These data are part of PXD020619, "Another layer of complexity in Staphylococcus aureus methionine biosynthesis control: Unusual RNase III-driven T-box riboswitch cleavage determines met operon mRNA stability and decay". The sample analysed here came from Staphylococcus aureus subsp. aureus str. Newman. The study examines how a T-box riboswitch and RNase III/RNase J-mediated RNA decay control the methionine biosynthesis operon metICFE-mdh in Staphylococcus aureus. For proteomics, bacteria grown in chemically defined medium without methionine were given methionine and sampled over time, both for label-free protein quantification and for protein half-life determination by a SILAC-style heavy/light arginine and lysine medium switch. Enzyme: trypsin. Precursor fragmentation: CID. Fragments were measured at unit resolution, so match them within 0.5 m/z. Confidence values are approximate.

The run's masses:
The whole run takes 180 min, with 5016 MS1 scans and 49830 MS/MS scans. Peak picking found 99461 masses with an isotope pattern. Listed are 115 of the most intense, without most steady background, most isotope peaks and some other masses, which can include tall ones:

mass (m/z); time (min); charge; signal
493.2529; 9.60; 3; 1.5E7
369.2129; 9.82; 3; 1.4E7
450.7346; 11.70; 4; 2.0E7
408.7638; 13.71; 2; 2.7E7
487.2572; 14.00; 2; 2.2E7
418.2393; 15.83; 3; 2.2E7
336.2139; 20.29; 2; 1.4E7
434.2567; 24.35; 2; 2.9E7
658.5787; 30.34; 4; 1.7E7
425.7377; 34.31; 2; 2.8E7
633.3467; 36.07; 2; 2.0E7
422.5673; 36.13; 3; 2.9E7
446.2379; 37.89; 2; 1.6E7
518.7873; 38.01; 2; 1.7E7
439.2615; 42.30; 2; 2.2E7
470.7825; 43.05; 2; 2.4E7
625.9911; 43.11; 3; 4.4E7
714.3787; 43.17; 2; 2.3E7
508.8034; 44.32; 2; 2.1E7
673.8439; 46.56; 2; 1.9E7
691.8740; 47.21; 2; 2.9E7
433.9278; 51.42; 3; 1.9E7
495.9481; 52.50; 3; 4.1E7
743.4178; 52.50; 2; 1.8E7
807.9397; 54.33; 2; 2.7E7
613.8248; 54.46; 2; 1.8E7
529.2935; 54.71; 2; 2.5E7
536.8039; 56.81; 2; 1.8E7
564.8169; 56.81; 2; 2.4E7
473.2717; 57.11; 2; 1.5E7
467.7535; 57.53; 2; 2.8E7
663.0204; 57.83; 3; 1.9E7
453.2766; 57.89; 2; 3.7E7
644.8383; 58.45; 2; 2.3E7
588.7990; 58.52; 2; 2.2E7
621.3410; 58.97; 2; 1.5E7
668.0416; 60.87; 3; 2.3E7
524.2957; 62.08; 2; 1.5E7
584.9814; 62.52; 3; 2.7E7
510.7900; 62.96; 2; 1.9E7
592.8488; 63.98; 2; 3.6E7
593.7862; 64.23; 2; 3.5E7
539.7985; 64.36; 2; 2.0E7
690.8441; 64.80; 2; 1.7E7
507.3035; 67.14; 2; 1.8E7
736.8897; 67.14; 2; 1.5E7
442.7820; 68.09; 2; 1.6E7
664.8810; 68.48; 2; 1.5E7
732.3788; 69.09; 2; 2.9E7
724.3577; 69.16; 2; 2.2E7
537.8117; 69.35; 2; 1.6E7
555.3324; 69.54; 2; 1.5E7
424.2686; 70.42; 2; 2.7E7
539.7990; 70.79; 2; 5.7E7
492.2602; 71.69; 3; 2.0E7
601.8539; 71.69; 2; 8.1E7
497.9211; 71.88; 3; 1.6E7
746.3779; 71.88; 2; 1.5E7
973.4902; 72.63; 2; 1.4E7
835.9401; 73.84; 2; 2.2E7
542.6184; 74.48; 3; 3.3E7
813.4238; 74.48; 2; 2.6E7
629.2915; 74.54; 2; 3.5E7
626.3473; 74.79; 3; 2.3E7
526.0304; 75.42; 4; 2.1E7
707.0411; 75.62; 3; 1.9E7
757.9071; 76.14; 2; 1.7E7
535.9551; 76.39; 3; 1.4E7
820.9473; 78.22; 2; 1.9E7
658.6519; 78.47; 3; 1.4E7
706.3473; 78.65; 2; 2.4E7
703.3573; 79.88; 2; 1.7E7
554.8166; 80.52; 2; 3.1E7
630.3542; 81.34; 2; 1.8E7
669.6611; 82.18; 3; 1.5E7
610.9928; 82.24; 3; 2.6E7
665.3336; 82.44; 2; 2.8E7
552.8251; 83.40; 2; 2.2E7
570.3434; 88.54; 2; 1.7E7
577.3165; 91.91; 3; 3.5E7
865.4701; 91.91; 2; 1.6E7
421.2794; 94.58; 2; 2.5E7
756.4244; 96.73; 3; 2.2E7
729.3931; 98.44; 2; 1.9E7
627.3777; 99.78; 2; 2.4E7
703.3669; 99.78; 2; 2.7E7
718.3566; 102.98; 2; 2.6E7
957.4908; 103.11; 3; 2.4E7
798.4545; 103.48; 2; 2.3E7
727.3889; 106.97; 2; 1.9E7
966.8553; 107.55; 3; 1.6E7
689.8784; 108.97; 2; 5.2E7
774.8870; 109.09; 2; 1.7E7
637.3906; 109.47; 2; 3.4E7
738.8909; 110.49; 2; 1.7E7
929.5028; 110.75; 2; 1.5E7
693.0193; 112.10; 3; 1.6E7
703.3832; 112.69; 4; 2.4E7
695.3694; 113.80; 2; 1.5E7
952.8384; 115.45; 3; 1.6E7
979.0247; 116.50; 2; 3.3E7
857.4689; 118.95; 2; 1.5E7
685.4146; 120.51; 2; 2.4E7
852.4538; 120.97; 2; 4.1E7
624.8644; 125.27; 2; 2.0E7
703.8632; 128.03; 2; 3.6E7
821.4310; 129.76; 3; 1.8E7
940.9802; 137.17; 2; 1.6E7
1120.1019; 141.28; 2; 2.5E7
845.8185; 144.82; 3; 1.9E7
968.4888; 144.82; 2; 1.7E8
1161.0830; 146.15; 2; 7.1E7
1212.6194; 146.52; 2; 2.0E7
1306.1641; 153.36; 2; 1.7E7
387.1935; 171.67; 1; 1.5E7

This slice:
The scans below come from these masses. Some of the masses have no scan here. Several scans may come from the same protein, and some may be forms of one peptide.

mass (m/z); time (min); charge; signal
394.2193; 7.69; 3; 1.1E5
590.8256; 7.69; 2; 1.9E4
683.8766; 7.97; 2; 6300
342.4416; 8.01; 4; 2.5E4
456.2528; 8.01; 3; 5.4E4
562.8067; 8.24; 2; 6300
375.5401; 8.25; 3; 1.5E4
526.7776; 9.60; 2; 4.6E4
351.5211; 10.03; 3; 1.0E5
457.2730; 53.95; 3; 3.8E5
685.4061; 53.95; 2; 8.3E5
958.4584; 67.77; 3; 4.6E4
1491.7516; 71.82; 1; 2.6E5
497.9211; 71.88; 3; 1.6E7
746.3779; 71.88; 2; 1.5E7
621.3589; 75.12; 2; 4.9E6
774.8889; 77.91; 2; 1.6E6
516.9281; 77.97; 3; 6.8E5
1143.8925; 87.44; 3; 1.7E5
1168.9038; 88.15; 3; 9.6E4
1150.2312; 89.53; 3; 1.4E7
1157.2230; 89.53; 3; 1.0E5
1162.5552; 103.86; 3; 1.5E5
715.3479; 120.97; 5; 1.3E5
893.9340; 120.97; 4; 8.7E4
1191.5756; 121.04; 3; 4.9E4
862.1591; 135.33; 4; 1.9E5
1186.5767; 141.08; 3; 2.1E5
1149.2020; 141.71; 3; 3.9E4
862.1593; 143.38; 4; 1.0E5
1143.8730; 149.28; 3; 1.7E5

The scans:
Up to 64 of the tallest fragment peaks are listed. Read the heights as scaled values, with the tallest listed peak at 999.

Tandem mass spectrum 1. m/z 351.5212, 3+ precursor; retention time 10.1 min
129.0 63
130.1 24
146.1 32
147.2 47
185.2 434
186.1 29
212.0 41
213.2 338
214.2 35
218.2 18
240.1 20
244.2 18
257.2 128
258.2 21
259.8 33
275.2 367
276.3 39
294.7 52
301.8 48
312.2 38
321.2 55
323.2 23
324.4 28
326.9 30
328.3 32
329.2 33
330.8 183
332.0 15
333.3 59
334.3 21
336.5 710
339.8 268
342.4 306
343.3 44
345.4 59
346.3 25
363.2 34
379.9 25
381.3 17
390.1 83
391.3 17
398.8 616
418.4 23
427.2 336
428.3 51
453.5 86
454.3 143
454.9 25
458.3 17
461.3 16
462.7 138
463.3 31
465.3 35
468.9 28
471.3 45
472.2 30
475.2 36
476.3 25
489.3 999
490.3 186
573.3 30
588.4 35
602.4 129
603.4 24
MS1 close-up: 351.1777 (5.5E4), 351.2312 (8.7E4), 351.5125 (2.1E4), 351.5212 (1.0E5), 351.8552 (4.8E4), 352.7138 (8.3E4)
Best hit: (+57.02)-AQAHIEAGAK
Assignment confidence: 80%
Other candidates: none
Protein: Glyceraldehyde-3-phosphate dehydrogenase (gapA, P0A038), if the peptide is right
Fragment matches: {"y1+": 147.2, "b2+": 257.2, "y3+": 275.2, "y8++": 398.8, "b9++ or y9-H2O++": 453.5, "y9++": 462.7, "b4+": 465.3, "y5+": 475.2, "y6+": 588.4}

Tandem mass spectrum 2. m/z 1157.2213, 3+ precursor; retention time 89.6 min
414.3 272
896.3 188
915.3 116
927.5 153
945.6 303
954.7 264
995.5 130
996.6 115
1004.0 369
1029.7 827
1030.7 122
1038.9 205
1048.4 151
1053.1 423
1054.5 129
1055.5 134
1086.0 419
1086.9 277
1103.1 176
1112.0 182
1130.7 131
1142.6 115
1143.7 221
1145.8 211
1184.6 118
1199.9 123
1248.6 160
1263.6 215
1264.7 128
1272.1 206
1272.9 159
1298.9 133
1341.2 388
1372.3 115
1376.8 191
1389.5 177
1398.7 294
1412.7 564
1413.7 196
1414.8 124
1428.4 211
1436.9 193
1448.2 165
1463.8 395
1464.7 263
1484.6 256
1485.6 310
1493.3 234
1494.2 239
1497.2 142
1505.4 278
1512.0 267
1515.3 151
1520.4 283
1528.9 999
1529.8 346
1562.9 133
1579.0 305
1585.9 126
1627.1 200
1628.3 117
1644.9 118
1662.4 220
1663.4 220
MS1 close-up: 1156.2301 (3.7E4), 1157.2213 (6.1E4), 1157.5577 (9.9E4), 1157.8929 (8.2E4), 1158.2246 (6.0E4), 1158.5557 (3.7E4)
Best hit: TIVFNTNHQELDGSETVVSGASC(+57.02)TTNSLAPVAK, carrying a sodium ion in place of a proton (+21.982 Da) at an undetermined site
Assignment confidence: 90%
Other candidates: none
Protein: Glyceraldehyde-3-phosphate dehydrogenase (gapA, P0A038)
Fragment matches: {"y4+": 414.3, "b8+": 927.5, "b17-H2O++": 945.6, "b17++": 954.7, "b18++ or y29+++": 1004.0, "y21++": 1029.7, "y30+++": 1053.1, "b9+": 1055.5, "y31+++": 1086.0, "b21++": 1112.0, "y23++": 1143.7, "b10+": 1184.6, "y12+": 1248.6, "y25++": 1272.1, "y14+": 1376.8, "b12+": 1412.7, "b12+ M+1": 1413.7, "b27++": 1436.9, "y28++": 1448.2, "y15+": 1463.8, "y15+ M+1": 1464.7, "b28++": 1493.3, "y29++": 1505.4, "b29++": 1528.9, "y16+": 1562.9, "y30++": 1579.0, "b31++": 1627.1, "b32++": 1662.4}

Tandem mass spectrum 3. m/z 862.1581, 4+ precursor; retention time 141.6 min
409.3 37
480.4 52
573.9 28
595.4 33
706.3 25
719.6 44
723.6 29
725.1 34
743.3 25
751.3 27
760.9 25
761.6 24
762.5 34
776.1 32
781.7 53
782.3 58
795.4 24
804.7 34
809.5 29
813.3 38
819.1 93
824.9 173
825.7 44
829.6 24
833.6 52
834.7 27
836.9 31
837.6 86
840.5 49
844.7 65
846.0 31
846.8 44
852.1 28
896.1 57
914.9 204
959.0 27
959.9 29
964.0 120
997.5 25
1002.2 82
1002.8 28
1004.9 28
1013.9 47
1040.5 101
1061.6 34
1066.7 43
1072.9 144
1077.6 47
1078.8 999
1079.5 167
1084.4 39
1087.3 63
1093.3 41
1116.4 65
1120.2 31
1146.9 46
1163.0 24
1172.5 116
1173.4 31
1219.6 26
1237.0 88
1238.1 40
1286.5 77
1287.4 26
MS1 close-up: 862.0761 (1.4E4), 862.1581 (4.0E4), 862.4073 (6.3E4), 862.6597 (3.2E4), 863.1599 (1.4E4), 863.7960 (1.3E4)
Best hit: VLNDDFGLVEGLM(+15.99)TTIHAYTGDQN(+0.98)TQDAPHR
Assignment confidence: 30%
Other candidates: VLNDDFGLVEGLM(+15.99)TTIHAYTGDQ(+0.98)NTQDAPHR, 20%; VLNDDFGLVEGLM(+15.99)TTIHAYTGDQNTQDAPHR at M+1, 20%; VLNDDFGLVEGLM(+15.99)TTIHAYTGDQNTQ(+0.98)DAPHR, 15%
Protein: Glyceraldehyde-3-phosphate dehydrogenase (gapA, P0A038)
Fragment matches for the leading candidate: {"y3+": 409.3, "y4+": 480.4, "y5+": 595.4, "y22-H2O+++": 819.1, "y25+++": 914.9, "y27+++": 1002.2, "y28+++": 1040.5, "y29-H2O+++ or y29-NH3+++": 1072.9, "y29+++": 1078.8, "y21++": 1172.5, "y22++": 1237.0}

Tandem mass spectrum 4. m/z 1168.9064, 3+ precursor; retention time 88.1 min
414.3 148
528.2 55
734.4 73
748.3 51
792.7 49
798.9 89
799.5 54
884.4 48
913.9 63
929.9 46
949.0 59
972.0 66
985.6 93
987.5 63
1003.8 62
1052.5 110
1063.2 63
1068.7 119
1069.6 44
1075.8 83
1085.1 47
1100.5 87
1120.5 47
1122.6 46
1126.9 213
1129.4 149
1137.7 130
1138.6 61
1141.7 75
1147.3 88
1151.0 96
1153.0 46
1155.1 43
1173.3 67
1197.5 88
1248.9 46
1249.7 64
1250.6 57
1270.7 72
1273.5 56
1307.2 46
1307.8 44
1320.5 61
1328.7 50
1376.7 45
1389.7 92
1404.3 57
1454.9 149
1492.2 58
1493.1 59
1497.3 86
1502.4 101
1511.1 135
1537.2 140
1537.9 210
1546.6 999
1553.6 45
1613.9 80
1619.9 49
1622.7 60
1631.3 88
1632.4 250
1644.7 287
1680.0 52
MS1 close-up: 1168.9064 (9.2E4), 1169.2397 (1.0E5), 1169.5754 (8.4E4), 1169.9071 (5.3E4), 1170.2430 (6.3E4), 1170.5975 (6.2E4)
Best hit: (+57.02)-TIVFNTNHQELDGSETVVSGASC(+57.02)TTNSLAPVAK
Assignment confidence: 25%
Other candidates: none
Protein: Glyceraldehyde-3-phosphate dehydrogenase (gapA, P0A038), if the peptide is right
Fragment matches: {"y4+": 414.3, "y8+": 799.5, "b17++": 972.0, "y22++": 1075.8, "b21++": 1129.4, "y24++": 1197.5, "y14+": 1376.7, "b28++": 1511.1, "b29-H2O++": 1537.2, "b29++": 1546.6, "b14+": 1613.9, "b31++ or y17-NH3+": 1644.7, "b32++": 1680.0}

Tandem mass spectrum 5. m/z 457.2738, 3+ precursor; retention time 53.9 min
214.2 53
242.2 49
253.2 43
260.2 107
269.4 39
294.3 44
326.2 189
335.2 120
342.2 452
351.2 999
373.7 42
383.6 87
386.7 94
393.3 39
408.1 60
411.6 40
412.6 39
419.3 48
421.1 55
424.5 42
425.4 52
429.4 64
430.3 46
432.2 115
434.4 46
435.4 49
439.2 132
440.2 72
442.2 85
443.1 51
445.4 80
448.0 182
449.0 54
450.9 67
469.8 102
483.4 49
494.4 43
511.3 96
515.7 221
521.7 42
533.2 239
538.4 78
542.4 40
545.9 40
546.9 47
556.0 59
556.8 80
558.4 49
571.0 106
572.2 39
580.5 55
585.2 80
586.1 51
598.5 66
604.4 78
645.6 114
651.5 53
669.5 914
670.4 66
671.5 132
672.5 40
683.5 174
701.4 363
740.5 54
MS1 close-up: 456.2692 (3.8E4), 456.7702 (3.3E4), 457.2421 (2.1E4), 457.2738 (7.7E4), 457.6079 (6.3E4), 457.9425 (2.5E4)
Best hit: (+57.02)-KVLISAPATGDLK
Assignment confidence: 50%
Other candidates: K(+57.02)VLISAPATGDLK, 15%
Protein: Glyceraldehyde-3-phosphate dehydrogenase (gapA, P0A038), if the peptide is right
Fragment matches for the leading candidate: {"y2+": 260.2, "b6-H2O++": 326.2, "b6++": 335.2, "y7-H2O++": 342.2, "y7++": 351.2, "b7++": 383.6, "y8++": 386.7, "y4+": 432.2, "b9++": 469.8, "b4+": 511.3, "y5+": 533.2, "b5+": 598.5, "y6+": 604.4, "b6+": 669.5, "b6+ M+1": 670.4, "y7+": 701.4}

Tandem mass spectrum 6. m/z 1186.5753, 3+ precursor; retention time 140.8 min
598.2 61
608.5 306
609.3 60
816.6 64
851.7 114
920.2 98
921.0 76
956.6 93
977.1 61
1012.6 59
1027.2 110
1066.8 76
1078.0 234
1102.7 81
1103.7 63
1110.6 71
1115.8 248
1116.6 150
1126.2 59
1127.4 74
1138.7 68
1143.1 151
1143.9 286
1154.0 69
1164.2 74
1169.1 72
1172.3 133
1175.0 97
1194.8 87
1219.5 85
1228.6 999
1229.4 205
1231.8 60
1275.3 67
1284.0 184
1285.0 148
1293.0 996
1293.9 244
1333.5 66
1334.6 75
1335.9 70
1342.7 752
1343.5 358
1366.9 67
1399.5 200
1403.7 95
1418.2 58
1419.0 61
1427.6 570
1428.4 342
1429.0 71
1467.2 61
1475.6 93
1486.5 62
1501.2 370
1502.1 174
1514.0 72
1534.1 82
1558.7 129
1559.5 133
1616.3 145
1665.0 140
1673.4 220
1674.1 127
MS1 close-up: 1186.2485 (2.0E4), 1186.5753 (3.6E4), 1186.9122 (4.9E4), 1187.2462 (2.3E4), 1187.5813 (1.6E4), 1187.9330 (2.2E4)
Best hit: VLNDDFGLVEGLMTTIHAYTGDQ(+0.98)NTQDAPHRK
Assignment confidence: 35%
Other candidates: VLNDDFGLVEGLMTTIHAYTGDQNTQ(+0.98)DAPHRK, 30%; VLNDDFGLVEGLMTTIHAYTGDQN(+0.98)TQDAPHRK, 30%
Protein: Glyceraldehyde-3-phosphate dehydrogenase (gapA, P0A038)
Fragment matches for the leading candidate: {"y10++": 598.2, "y5+": 608.5, "y5+ M+1": 609.3, "y14++": 816.6, "b9-NH3+": 956.6, "y17++": 977.1, "y19++ or y29+++": 1078.0, "b10+": 1102.7, "b10+ M+1": 1103.7, "b21-H2O++ or y30+++": 1115.8, "y20++": 1143.9, "y22-H2O++": 1219.5, "y22++": 1228.6, "y23++": 1293.0, "y24++": 1342.7, "y25++": 1399.5, "b13+": 1403.7, "b26++": 1418.2, "y26++": 1427.6, "b27++": 1475.6, "y27++": 1501.2, "y28++": 1558.7, "y29++": 1616.3, "y30++": 1673.4}

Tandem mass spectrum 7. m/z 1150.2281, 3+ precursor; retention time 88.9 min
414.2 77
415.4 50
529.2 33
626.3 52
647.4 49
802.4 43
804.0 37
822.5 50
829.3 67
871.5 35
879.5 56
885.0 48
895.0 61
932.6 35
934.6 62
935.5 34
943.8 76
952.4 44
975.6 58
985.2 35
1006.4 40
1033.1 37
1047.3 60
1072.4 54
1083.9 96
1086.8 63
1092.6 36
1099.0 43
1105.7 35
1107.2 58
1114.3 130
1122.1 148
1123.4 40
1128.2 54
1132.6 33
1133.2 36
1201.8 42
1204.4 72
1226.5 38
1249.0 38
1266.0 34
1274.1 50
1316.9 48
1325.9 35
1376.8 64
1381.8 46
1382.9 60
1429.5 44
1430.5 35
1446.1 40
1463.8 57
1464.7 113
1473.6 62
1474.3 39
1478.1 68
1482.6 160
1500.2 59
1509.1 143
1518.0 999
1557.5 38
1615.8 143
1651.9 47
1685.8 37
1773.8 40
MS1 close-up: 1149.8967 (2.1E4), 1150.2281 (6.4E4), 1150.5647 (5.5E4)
Best hit: TIVFNTNHQELDGSETVVSGASC(+57.02)TTNSLAPVAK at M+1
Assignment confidence: 45%
Other candidates: TIVFNTN(+0.98)HQELDGSETVVSGASC(+57.02)TTNSLAPVAK, 15%; TIVFN(+0.98)TNHQELDGSETVVSGASC(+57.02)TTNSLAPVAK, 15%; TIVFNTNHQ(+0.98)ELDGSETVVSGASC(+57.02)TTNSLAPVAK, 10%
Protein: Glyceraldehyde-3-phosphate dehydrogenase (gapA, P0A038)
Fragment matches for the leading candidate: {"y4+": 414.2, "b17++": 943.8, "y23++": 1132.6, "y14+": 1376.8, "y15+": 1463.8, "b28++": 1482.6, "b29-H2O++": 1509.1, "b29++": 1518.0, "b31++": 1615.8, "b15+": 1685.8}

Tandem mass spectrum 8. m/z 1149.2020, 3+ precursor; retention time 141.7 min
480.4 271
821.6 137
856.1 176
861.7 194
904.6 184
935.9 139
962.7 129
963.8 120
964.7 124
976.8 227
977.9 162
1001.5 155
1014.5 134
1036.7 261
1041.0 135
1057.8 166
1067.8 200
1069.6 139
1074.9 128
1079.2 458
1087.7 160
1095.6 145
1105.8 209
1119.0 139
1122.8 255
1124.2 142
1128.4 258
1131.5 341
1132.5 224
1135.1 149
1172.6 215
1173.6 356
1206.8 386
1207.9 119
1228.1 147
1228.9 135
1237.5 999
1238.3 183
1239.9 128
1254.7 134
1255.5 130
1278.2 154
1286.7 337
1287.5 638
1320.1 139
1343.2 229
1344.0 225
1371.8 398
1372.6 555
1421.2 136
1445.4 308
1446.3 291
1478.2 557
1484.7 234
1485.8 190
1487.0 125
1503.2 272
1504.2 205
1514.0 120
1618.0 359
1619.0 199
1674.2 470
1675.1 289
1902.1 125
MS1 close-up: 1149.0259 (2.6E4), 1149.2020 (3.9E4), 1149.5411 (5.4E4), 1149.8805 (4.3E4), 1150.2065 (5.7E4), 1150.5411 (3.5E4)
Best hit: VLNDDFGLVEGLM(+15.99)TTIHAYTGDQN(+0.98)TQDAPHR
Assignment confidence: 35%
Other candidates: VLNDDFGLVEGLM(+15.99)TTIHAYTGDQNTQ(+0.98)DAPHR, 30%; VLNDDFGLVEGLM(+15.99)TTIHAYTGDQ(+0.98)NTQDAPHR, 25%
Protein: Glyceraldehyde-3-phosphate dehydrogenase (gapA, P0A038)
Fragment matches for the leading candidate: {"y4+": 480.4, "y19++": 1087.7, "a11+": 1131.5, "y20-H2O++": 1135.1, "y21++": 1172.6, "y22-H2O++": 1228.1, "y22++": 1237.5, "y23++": 1286.7, "y24++": 1343.2, "y25++": 1371.8, "y26++": 1445.4, "y27++": 1503.2, "y30++": 1674.2}

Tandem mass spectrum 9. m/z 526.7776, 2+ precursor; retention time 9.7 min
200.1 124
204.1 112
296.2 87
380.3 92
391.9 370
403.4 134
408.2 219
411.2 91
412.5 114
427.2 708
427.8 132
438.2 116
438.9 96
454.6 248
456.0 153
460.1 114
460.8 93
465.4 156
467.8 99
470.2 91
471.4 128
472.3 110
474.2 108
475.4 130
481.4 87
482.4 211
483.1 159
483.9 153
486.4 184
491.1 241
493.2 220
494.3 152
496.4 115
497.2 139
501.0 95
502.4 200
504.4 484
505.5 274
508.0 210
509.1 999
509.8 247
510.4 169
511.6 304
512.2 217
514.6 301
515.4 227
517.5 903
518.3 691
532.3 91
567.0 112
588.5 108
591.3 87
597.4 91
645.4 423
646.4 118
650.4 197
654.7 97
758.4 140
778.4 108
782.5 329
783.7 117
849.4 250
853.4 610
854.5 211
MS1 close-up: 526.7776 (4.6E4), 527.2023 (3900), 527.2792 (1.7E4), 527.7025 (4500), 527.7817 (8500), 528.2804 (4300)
Best hit: no confident match

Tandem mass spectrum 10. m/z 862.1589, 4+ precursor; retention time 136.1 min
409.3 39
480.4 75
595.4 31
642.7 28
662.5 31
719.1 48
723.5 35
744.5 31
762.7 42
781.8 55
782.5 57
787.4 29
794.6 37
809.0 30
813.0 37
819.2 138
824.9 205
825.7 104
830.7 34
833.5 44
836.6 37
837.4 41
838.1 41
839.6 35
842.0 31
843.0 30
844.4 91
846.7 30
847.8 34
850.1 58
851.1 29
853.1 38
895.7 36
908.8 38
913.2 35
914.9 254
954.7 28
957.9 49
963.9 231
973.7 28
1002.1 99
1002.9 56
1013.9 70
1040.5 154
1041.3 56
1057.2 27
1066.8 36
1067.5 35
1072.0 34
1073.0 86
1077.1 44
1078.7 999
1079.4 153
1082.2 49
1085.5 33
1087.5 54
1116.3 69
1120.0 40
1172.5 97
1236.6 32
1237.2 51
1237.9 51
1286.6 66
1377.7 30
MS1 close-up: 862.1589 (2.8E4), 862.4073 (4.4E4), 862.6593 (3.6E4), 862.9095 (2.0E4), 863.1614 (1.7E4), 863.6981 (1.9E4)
Best hit: VLNDDFGLVEGLM(+15.99)TTIHAYTGDQN(+0.98)TQDAPHR
Assignment confidence: 40%
Other candidates: VLNDDFGLVEGLM(+15.99)TTIHAYTGDQ(+0.98)NTQDAPHR, 25%; VLNDDFGLVEGLM(+15.99)TTIHAYTGDQNTQ(+0.98)DAPHR, 15%; VLNDDFGLVEGLM(+15.99)TTIHAYTGDQNTQDAPHR at M+1, 10%
Protein: Glyceraldehyde-3-phosphate dehydrogenase (gapA, P0A038)
Fragment matches for the leading candidate: {"y3+": 409.3, "y5+": 595.4, "y6+": 723.5, "y22-H2O+++": 819.2, "y25+++": 914.9, "y17++ or y26+++": 963.9, "b9+": 973.7, "y27+++": 1002.1, "y28+++": 1040.5, "y9+": 1067.5, "y29+++ or y19-H2O++": 1078.7, "y19++": 1087.5, "y21++": 1172.5, "y22++": 1237.2, "y23++": 1286.6}

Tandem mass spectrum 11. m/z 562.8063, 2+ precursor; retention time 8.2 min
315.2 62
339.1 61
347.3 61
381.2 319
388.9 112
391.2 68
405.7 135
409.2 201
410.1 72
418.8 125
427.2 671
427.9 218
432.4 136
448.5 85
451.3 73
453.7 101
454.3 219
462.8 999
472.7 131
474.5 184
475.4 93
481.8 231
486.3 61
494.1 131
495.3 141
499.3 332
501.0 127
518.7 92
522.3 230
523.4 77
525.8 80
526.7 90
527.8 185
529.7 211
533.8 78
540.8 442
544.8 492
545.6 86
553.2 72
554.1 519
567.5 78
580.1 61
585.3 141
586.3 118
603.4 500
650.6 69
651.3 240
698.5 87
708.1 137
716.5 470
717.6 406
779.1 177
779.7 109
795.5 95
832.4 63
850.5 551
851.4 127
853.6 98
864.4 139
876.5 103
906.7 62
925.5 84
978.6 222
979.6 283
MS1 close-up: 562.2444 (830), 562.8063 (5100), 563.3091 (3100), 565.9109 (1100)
Best hit: AQ(+0.98)AHIEAGAKK
Assignment confidence: 95%
Other candidates: none
Protein: Glyceraldehyde-3-phosphate dehydrogenase (gapA, P0A038)
Fragment matches: {"b4-H2O+": 391.2, "b4+": 409.2, "b4+ M+1": 410.1, "y8++": 427.2, "y9++": 462.8, "b5+": 522.3, "b5+ M+1": 523.4, "precursor-H2O++": 554.1, "y6+": 603.4, "b6+": 651.3, "y7+": 716.5, "b9-H2O+": 832.4, "b9+": 850.5, "b9+ M+1": 851.4, "y8+": 853.6, "b10+": 978.6}

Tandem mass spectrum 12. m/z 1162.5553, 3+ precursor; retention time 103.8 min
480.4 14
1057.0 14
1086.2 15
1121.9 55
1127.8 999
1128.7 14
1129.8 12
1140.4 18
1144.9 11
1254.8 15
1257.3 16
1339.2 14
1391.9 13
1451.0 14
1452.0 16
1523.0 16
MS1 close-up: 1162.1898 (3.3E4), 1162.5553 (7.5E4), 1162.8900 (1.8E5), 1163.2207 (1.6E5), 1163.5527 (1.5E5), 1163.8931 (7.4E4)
Best hit: no confident match

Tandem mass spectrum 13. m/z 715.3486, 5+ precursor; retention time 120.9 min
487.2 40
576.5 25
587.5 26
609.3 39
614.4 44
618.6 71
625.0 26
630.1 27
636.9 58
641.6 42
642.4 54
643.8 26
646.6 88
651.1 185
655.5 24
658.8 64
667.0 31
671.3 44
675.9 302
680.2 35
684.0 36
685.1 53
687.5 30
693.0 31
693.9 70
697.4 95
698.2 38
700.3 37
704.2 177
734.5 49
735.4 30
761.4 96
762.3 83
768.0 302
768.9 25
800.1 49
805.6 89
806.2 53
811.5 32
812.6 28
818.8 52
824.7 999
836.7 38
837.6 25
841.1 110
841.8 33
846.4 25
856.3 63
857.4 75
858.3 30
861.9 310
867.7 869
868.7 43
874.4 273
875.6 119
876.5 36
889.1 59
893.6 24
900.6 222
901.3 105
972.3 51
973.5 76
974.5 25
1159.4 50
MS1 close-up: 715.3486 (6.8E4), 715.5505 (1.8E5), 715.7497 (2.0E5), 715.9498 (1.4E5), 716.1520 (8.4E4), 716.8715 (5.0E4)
Best hit: VLNDDFGLVEGLM(+15.99)TTIHAYTGDQNTQDAPHRK
Assignment confidence: 90%
Other candidates: none
Protein: Glyceraldehyde-3-phosphate dehydrogenase (gapA, P0A038)
Fragment matches: {"b6+": 704.2, "b7+": 761.4, "y20+++": 768.0, "y21+++": 805.6, "y22+++": 824.7, "y23+++ or b16++": 867.7, "b8+": 874.4, "b8+ M+1": 875.6, "y24+++": 900.6, "b9+": 973.5, "b9+ M+1": 974.5, "b11+": 1159.4}

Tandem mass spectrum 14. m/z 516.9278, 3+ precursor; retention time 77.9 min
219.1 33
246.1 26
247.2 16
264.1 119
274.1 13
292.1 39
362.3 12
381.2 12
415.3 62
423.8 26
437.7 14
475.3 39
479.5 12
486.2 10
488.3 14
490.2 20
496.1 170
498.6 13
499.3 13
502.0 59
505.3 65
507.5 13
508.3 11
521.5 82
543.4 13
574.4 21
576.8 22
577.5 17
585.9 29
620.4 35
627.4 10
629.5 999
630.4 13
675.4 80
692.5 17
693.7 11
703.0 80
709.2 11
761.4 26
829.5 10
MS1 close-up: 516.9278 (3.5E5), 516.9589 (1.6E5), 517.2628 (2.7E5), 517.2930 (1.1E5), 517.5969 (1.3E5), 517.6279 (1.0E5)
Best hit: (+57.02)-SFSEPDASKLPWK
Assignment confidence: 85%
Other candidates: none
Protein: Glyceraldehyde-3-phosphate dehydrogenase (gapA, P0A038)
Fragment matches: {"a2+": 264.1, "b2+": 292.1, "y7++": 415.3, "b4-H2O+": 490.2, "y9++": 521.5, "y10-H2O++": 576.8, "y10++": 585.9, "y11-H2O++": 620.4, "y11++": 629.5, "y12++": 703.0}

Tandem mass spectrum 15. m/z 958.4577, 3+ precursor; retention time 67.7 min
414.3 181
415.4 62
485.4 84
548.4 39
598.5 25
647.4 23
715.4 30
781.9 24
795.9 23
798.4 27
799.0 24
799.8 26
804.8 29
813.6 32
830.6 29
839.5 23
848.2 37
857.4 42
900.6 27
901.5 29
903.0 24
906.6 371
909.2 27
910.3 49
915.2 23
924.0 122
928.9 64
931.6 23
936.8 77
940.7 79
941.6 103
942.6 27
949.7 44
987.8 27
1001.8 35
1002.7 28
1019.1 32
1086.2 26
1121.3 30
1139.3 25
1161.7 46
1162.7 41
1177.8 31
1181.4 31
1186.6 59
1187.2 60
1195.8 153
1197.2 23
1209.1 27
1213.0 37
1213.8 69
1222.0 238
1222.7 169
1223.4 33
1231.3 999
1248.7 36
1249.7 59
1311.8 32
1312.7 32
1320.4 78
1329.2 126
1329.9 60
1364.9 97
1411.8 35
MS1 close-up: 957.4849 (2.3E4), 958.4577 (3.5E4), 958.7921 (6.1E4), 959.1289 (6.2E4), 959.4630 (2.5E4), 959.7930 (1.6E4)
Compared with scan 2, this peptide measures about 596.29 Da lighter. The peaks in common include that scan's y4+ and y12+. Shifted by that mass, divided by the ion's charge: that scan's b21++ to 813.6 (b16++ here).
Best hit: TNHQELDGSETVVSGASC(+57.02)TTNSLAPVAK
Assignment confidence: 90%
Other candidates: none
Protein: Glyceraldehyde-3-phosphate dehydrogenase (gapA, P0A038)
Fragment matches: {"y4+": 414.3, "y4+ M+1": 415.4, "y5+": 485.4, "y6+": 598.5, "b16++": 813.6, "y9+": 900.6, "y10+": 1001.8, "y10+ M+1": 1002.7, "y11+": 1161.7, "y11+ M+1": 1162.7, "y24++": 1197.2, "b24-H2O++ or b24-NH3++": 1222.0, "y12+": 1248.7, "b12+": 1311.8, "b12+ M+1": 1312.7, "y26++": 1329.9}

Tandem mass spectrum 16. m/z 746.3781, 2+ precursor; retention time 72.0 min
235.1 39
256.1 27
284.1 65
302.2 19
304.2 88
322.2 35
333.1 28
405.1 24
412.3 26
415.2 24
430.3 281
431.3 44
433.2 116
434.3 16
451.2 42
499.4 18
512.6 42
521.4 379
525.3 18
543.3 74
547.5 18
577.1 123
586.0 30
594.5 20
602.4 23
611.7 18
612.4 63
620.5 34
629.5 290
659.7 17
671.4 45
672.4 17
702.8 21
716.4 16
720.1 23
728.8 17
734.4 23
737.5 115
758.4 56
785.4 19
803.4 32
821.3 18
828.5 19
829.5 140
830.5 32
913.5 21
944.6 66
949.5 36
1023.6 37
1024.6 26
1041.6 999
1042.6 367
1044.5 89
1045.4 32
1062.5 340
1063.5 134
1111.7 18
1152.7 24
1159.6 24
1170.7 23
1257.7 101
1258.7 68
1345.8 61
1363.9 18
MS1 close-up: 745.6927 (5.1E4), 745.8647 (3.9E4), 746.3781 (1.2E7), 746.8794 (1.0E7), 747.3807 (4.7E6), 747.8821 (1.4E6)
Compared with scan 14, this peptide measures about 57.02 Da lighter. The peaks in common include that scan's y7++, y9++, y10++, y11++ and y12++. Moved by the same mass: that scan's b2+ to 235.1.
Best hit: SFSEPDASKLPWK
Assignment confidence: 99%
Other candidates: none
Protein: Glyceraldehyde-3-phosphate dehydrogenase (gapA, P0A038)
Fragment matches: {"b2+": 235.1, "b3-H2O+": 304.2, "b3+": 322.2, "y2+": 333.1, "y3-H2O+": 412.3, "y7++": 415.2, "y3+": 430.3, "y3+ M+1": 431.3, "b4-H2O+": 433.2, "b4-H2O+ M+1": 434.3, "b4+": 451.2, "y9++": 521.4, "y4-H2O+": 525.3, "y4+": 543.3, "y10-H2O++": 577.1, "y10++": 586.0, "y11++": 629.5, "y5+": 671.4, "y5+ M+1": 672.4, "y12++": 702.8, "b7+": 734.4, "precursor-H2O++": 737.5, "y6+": 758.4, "b8-H2O+": 803.4, "y7+": 829.5, "y7+ M+1": 830.5, "y8+": 944.6, "b9+": 949.5, "y9-H2O+": 1023.6, "y9+": 1041.6, "y9+ M+1": 1042.6, "b10-H2O+": 1044.5, "b10-H2O+ M+1": 1045.4, "b10+": 1062.5, "b10+ M+1": 1063.5, "y10-H2O+": 1152.7, "b11+": 1159.6, "y10+": 1170.7, "y11+": 1257.7, "y11+ M+1": 1258.7, "b12+": 1345.8}

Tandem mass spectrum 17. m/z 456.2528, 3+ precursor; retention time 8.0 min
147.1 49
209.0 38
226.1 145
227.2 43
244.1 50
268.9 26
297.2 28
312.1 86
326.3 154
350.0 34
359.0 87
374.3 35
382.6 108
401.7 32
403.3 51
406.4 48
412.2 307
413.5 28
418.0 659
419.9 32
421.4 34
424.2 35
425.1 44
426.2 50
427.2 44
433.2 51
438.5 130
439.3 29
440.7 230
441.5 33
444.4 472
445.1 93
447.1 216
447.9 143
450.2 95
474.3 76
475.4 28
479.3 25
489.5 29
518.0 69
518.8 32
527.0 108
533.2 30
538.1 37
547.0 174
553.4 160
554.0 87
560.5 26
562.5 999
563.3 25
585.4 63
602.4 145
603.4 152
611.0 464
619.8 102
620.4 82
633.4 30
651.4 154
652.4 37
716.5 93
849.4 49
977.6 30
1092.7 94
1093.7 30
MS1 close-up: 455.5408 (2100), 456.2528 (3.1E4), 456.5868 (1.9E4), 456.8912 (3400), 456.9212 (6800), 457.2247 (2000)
Compared with scan 11, the neutral mass is about 242.14 Da heavier. Shared peaks include scan 11's y6+ and y7+. Moved by the same mass: scan 11's b4+ to 651.4 (b6+ here), b9+ to 1092.7 (b11+ here).
Best hit: DKAQAHIEAGAKK
Assignment confidence: 99%
Other candidates: none
Protein: Glyceraldehyde-3-phosphate dehydrogenase (gapA, P0A038)
Fragment matches: {"y1+": 147.1, "b2-H2O+": 226.1, "b2+": 244.1, "b3-H2O+": 297.2, "b6++": 326.3, "y7++": 359.0, "b7++": 382.6, "y4+": 403.3, "y12-H2O+++": 412.2, "y12+++": 418.0, "b4-NH3+": 426.2, "b8-H2O++": 438.5, "b8++": 447.1, "y10++": 527.0, "b11++": 547.0, "y11-H2O++": 553.4, "y11++": 562.5, "y6+": 603.4, "b12++": 611.0, "b6-H2O+": 633.4, "b6+": 651.4, "b6+ M+1": 652.4, "y7+": 716.5, "b11+": 1092.7, "b11+ M+1": 1093.7}

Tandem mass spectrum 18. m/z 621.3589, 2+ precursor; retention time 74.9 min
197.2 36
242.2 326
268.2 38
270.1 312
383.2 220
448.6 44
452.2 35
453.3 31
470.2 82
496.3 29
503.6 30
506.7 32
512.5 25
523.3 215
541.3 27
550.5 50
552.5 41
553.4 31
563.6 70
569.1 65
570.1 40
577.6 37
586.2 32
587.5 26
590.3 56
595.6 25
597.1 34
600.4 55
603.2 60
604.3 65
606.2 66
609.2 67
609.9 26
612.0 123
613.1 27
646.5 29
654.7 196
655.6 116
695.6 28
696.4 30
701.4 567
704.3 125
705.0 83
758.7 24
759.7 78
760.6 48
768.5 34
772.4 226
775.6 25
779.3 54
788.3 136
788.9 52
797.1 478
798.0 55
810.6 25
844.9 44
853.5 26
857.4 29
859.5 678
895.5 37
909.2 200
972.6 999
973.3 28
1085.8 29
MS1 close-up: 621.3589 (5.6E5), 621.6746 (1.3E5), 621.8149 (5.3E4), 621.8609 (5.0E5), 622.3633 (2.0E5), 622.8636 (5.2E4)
Best hit: (+57.02)-VLISAPATGDLK
Assignment confidence: 80%
Other candidates: none
Protein: Glyceraldehyde-3-phosphate dehydrogenase (gapA, P0A038), if the peptide is right
Fragment matches: {"a2+": 242.2, "b2+": 270.1, "b3+": 383.2, "b4-H2O+": 452.2, "b4+": 470.2, "b5-H2O+": 523.3, "b5+": 541.3, "y6-H2O+": 586.2, "y6+": 604.3, "precursor-H2O++": 612.0, "y7+": 701.4, "y8+": 772.4, "b8+": 810.6, "y9+": 859.5, "y10+": 972.6}

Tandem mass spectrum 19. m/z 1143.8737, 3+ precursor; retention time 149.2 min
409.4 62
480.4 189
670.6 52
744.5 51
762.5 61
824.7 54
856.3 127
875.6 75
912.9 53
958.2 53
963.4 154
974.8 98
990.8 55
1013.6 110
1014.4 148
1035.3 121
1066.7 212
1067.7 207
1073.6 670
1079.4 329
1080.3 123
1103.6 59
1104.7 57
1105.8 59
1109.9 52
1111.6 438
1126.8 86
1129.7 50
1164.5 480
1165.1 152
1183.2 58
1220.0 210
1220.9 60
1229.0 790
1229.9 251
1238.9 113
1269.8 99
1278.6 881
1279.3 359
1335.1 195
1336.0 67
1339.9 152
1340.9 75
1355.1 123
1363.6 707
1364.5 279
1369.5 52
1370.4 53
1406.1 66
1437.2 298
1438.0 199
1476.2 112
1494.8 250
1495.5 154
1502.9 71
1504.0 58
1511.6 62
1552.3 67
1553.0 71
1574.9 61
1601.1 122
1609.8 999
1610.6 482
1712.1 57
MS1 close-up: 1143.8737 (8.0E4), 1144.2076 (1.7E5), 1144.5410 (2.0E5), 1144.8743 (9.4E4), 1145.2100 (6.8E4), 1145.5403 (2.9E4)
Best hit: VLNDDFGLVEGLMTTIHAYTGDQN(+0.98)TQDAPHR
Assignment confidence: 45%
Other candidates: VLNDDFGLVEGLMTTIHAYTGDQ(+0.98)NTQDAPHR, 25%; VLNDDFGLVEGLMTTIHAYTGDQNTQ(+0.98)DAPHR, 15%
Protein: Glyceraldehyde-3-phosphate dehydrogenase (gapA, P0A038)
Fragment matches for the leading candidate: {"y3+": 409.4, "y4+": 480.4, "b7-NH3+": 744.5, "y15++ or b8-H2O+": 856.3, "y16++": 912.9, "y17++": 963.4, "y18++": 1014.4, "y28+++": 1035.3, "y29+++": 1073.6, "y19++": 1079.4, "y21++": 1164.5, "y22-H2O++": 1220.0, "y22++": 1229.0, "y23-H2O++": 1269.8, "y23++": 1278.6, "y24++": 1335.1, "y25-NH3++ or y25-H2O++": 1355.1, "y25++": 1363.6, "y26++": 1437.2, "y27++": 1494.8, "y28++": 1552.3, "y14+": 1574.9}

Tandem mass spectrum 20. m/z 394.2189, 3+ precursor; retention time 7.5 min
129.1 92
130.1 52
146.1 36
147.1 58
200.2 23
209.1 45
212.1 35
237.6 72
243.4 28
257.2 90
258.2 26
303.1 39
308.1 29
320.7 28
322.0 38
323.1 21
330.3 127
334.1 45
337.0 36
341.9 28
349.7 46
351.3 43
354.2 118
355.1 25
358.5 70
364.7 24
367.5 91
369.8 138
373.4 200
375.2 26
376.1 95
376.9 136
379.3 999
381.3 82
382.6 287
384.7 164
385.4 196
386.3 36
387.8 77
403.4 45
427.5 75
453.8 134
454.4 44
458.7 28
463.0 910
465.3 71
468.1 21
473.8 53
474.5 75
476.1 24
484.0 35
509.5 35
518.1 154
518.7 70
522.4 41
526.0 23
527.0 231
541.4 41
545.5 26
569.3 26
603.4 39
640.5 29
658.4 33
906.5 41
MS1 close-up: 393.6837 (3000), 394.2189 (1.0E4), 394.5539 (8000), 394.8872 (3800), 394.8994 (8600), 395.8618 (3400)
Compared with scan 11, the neutral mass is about 56.04 Da heavier. Shared peaks include scan 11's y6+, y8++ and y9++. Moved by the same mass: scan 11's b4+ to 465.3, b9+ to 906.5.
Best hit: (+57.02)-AQAHIEAGAKK
Assignment confidence: 85%
Other candidates: none
Protein: Glyceraldehyde-3-phosphate dehydrogenase (gapA, P0A038)
Fragment matches: {"y1+": 147.1, "b2+": 257.2, "b6++": 354.2, "y4-H2O+": 385.4, "y4+": 403.4, "y8++": 427.5, "b9++ or y9-H2O++": 453.8, "y9++": 463.0, "b4+": 465.3, "y5+": 474.5, "b10++ or y10-H2O++": 518.1, "y10++": 527.0, "y6+": 603.4, "b9+": 906.5}

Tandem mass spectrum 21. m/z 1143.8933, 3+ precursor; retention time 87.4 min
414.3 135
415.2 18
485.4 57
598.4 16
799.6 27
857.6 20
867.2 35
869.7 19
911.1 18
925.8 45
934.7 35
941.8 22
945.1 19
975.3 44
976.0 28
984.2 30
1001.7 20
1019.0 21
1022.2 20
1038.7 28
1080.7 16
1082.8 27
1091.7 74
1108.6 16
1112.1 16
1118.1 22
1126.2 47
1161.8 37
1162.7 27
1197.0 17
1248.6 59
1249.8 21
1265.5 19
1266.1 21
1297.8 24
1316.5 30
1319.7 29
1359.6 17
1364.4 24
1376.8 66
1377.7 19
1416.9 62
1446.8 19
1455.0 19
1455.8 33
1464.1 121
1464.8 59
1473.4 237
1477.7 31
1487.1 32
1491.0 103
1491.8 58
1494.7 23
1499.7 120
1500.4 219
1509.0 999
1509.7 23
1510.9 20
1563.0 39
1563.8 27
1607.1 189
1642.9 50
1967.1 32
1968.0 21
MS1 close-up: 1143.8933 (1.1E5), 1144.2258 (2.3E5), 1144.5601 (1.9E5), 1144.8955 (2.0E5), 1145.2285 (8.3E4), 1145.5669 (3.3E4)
Best hit: TIVFNTNHQELD(-18.01)GSETVVSGASC(+57.02)TTNSLAPVAK
Assignment confidence: 10%
Other candidates: TIVFNTNHQELDGSE(-18.01)TVVSGASC(+57.02)TTNSLAPVAK, 10%; TIVFNTNHQELDGSET(-18.01)VVSGASC(+57.02)TTNSLAPVAK, 10%; TIVFNTNHQELDGS(-18.01)ETVVSGASC(+57.02)TTNSLAPVAK, 5%
Protein: Glyceraldehyde-3-phosphate dehydrogenase (gapA, P0A038), if the peptide is right
Fragment matches for the leading candidate: {"y4+": 414.3, "y4+ M+1": 415.2, "y5+": 485.4, "y8+": 799.6, "b17-H2O++": 925.8, "b17++": 934.7, "b18-H2O++": 975.3, "b18++": 984.2, "y10+": 1001.7, "b9-NH3+": 1038.7, "b21-H2O++": 1082.8, "b21++": 1091.7, "b22-H2O++": 1126.2, "y11+": 1161.8, "y11+ M+1": 1162.7, "y12+": 1248.6, "y12+ M+1": 1249.8, "b11+": 1297.8, "b25++": 1316.5, "y13+": 1319.7, "b26-H2O++": 1364.4, "b27++": 1416.9, "y15+": 1464.1, "b28++": 1473.4, "b29-H2O++": 1499.7, "b29++": 1509.0, "y16+": 1563.0, "y16+ M+1": 1563.8, "b31++": 1607.1, "b18+": 1967.1, "b18+ M+1": 1968.0}

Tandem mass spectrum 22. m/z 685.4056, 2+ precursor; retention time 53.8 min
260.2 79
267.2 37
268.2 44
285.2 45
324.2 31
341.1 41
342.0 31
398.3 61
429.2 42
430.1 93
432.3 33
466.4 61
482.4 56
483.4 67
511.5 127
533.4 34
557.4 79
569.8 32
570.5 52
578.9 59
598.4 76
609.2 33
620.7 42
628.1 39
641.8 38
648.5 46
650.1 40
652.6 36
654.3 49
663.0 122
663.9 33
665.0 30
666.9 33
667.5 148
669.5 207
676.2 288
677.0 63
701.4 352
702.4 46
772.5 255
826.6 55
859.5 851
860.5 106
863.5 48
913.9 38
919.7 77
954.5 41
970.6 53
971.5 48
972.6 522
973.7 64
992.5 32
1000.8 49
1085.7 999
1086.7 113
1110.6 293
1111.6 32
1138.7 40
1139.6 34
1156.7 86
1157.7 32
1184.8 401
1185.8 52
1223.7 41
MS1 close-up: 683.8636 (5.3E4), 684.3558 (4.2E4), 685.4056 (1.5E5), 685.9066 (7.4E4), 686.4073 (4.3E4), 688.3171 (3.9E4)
Best hit: (+57.02)-KVLISAPATGDLK
Assignment confidence: 60%
Other candidates: K(+57.02)VLISAPATGDLK, 25%
Protein: Glyceraldehyde-3-phosphate dehydrogenase (gapA, P0A038)
Fragment matches for the leading candidate: {"y2+": 260.2, "b2-H2O+": 267.2, "b2-NH3+": 268.2, "b2+": 285.2, "b3+": 398.3, "y9++": 430.1, "y4+": 432.3, "a4+": 483.4, "b4+": 511.5, "y5+": 533.4, "b5+": 598.4, "b6+": 669.5, "precursor-H2O++": 676.2, "y7+": 701.4, "y7+ M+1": 702.4, "y8+": 772.5, "y9+": 859.5, "y9+ M+1": 860.5, "y10-H2O+": 954.5, "y10+": 972.6, "y10+ M+1": 973.7, "y11+": 1085.7, "y11+ M+1": 1086.7, "b11+": 1110.6, "b11+ M+1": 1111.6, "y12+": 1184.8, "y12+ M+1": 1185.8, "b12+": 1223.7}

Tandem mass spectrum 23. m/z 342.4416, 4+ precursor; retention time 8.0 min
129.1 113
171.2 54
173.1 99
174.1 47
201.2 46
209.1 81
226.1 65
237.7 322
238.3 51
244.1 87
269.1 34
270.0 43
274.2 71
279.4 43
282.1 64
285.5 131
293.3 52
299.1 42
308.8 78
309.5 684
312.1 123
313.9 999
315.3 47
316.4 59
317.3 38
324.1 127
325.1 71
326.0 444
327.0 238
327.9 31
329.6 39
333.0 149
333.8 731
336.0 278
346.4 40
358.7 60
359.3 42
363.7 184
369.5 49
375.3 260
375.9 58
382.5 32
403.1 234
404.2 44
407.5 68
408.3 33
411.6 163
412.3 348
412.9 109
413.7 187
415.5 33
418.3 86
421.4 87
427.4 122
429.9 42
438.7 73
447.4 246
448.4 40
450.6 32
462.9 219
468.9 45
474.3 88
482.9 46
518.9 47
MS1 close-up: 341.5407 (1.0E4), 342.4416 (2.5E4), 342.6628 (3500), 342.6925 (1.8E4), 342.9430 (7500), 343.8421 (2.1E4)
Same neutral mass as scan 17, at another charge and at about the same time. Recurring here: that scan's b2+, b6++, b8++ and y4+.
Best hit: DKAQAHIEAGAKK
Assignment confidence: 99%
Other candidates: none
Protein: Glyceraldehyde-3-phosphate dehydrogenase (gapA, P0A038)
Fragment matches: {"y5++": 237.7, "b2+": 244.1, "y8+++": 285.5, "b6++": 326.0, "y4+": 403.1, "y4+ M+1": 404.2, "y12+++ or y8-H2O++": 418.3, "y8++": 427.4, "b8++": 447.4, "y9++": 462.9, "y5+": 474.3}

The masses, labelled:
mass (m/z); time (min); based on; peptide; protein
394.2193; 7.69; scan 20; (+57.02)-AQAHIEAGAKK; gapA
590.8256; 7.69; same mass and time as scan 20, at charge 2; (+57.02)-AQAHIEAGAKK; gapA
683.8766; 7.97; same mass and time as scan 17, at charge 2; DKAQAHIEAGAKK; gapA
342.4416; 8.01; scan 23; DKAQAHIEAGAKK; gapA
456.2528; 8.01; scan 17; DKAQAHIEAGAKK; gapA
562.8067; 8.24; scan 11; AQ(+0.98)AHIEAGAKK; gapA
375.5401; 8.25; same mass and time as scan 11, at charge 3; AQ(+0.98)AHIEAGAKK; gapA
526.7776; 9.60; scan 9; no label; -
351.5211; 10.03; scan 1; (+57.02)-AQAHIEAGAK (uncertain); gapA, if the peptide is right
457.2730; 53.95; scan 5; (+57.02)-KVLISAPATGDLK (uncertain); gapA, if the peptide is right
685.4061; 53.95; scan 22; (+57.02)-KVLISAPATGDLK (site uncertain); gapA
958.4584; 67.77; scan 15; TNHQELDGSETVVSGASC(+57.02)TTNSLAPVAK; gapA
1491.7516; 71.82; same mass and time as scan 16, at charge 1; SFSEPDASKLPWK; gapA
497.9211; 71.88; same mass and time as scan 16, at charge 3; SFSEPDASKLPWK; gapA
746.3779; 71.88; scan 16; SFSEPDASKLPWK; gapA
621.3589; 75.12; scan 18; (+57.02)-VLISAPATGDLK (uncertain); gapA, if the peptide is right
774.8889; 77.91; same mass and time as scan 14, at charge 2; (+57.02)-SFSEPDASKLPWK; gapA
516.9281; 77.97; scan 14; (+57.02)-SFSEPDASKLPWK; gapA
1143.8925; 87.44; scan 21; TIVFNTNHQELD(-18.01)GSETVVSGASC(+57.02)TTNSLAPVAK (only a guess); gapA, if the peptide is right
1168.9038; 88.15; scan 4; (+57.02)-TIVFNTNHQELDGSETVVSGASC(+57.02)TTNSLAPVAK (only a guess); gapA, if the peptide is right
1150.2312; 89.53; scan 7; TIVFNTNHQELDGSETVVSGASC(+57.02)TTNSLAPVAK at M+1 (modification uncertain); gapA
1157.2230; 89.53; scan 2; TIVFNTNHQELDGSETVVSGASC(+57.02)TTNSLAPVAK and a sodium ion in place of a proton (+21.982 Da), position not fixed by the fragments; gapA
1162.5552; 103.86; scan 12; no label; -
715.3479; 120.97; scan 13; VLNDDFGLVEGLM(+15.99)TTIHAYTGDQNTQDAPHRK; gapA
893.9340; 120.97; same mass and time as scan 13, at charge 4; VLNDDFGLVEGLM(+15.99)TTIHAYTGDQNTQDAPHRK; gapA
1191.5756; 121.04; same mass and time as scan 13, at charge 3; VLNDDFGLVEGLM(+15.99)TTIHAYTGDQNTQDAPHRK; gapA
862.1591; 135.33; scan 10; VLNDDFGLVEGLM(+15.99)TTIHAYTGDQN(+0.98)TQDAPHR (modification uncertain); gapA
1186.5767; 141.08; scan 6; VLNDDFGLVEGLMTTIHAYTGDQ(+0.98)NTQDAPHRK (site uncertain); gapA
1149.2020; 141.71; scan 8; VLNDDFGLVEGLM(+15.99)TTIHAYTGDQN(+0.98)TQDAPHR (site uncertain); gapA
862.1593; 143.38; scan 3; VLNDDFGLVEGLM(+15.99)TTIHAYTGDQN(+0.98)TQDAPHR (modification uncertain); gapA
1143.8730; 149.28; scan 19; VLNDDFGLVEGLMTTIHAYTGDQN(+0.98)TQDAPHR (site uncertain); gapA

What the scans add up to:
- Scans 2, 3, 6, 7, 8, 10, 11, 13, 14, 15, 16, 17, 19, 20, 22 and 23: 8 peptides of Glyceraldehyde-3-phosphate dehydrogenase (gapA, P0A038). These scans cover residues 74-86 and 104-193 of its 336 residues. Scans 1, 4, 5, 18 and 21 may belong here too.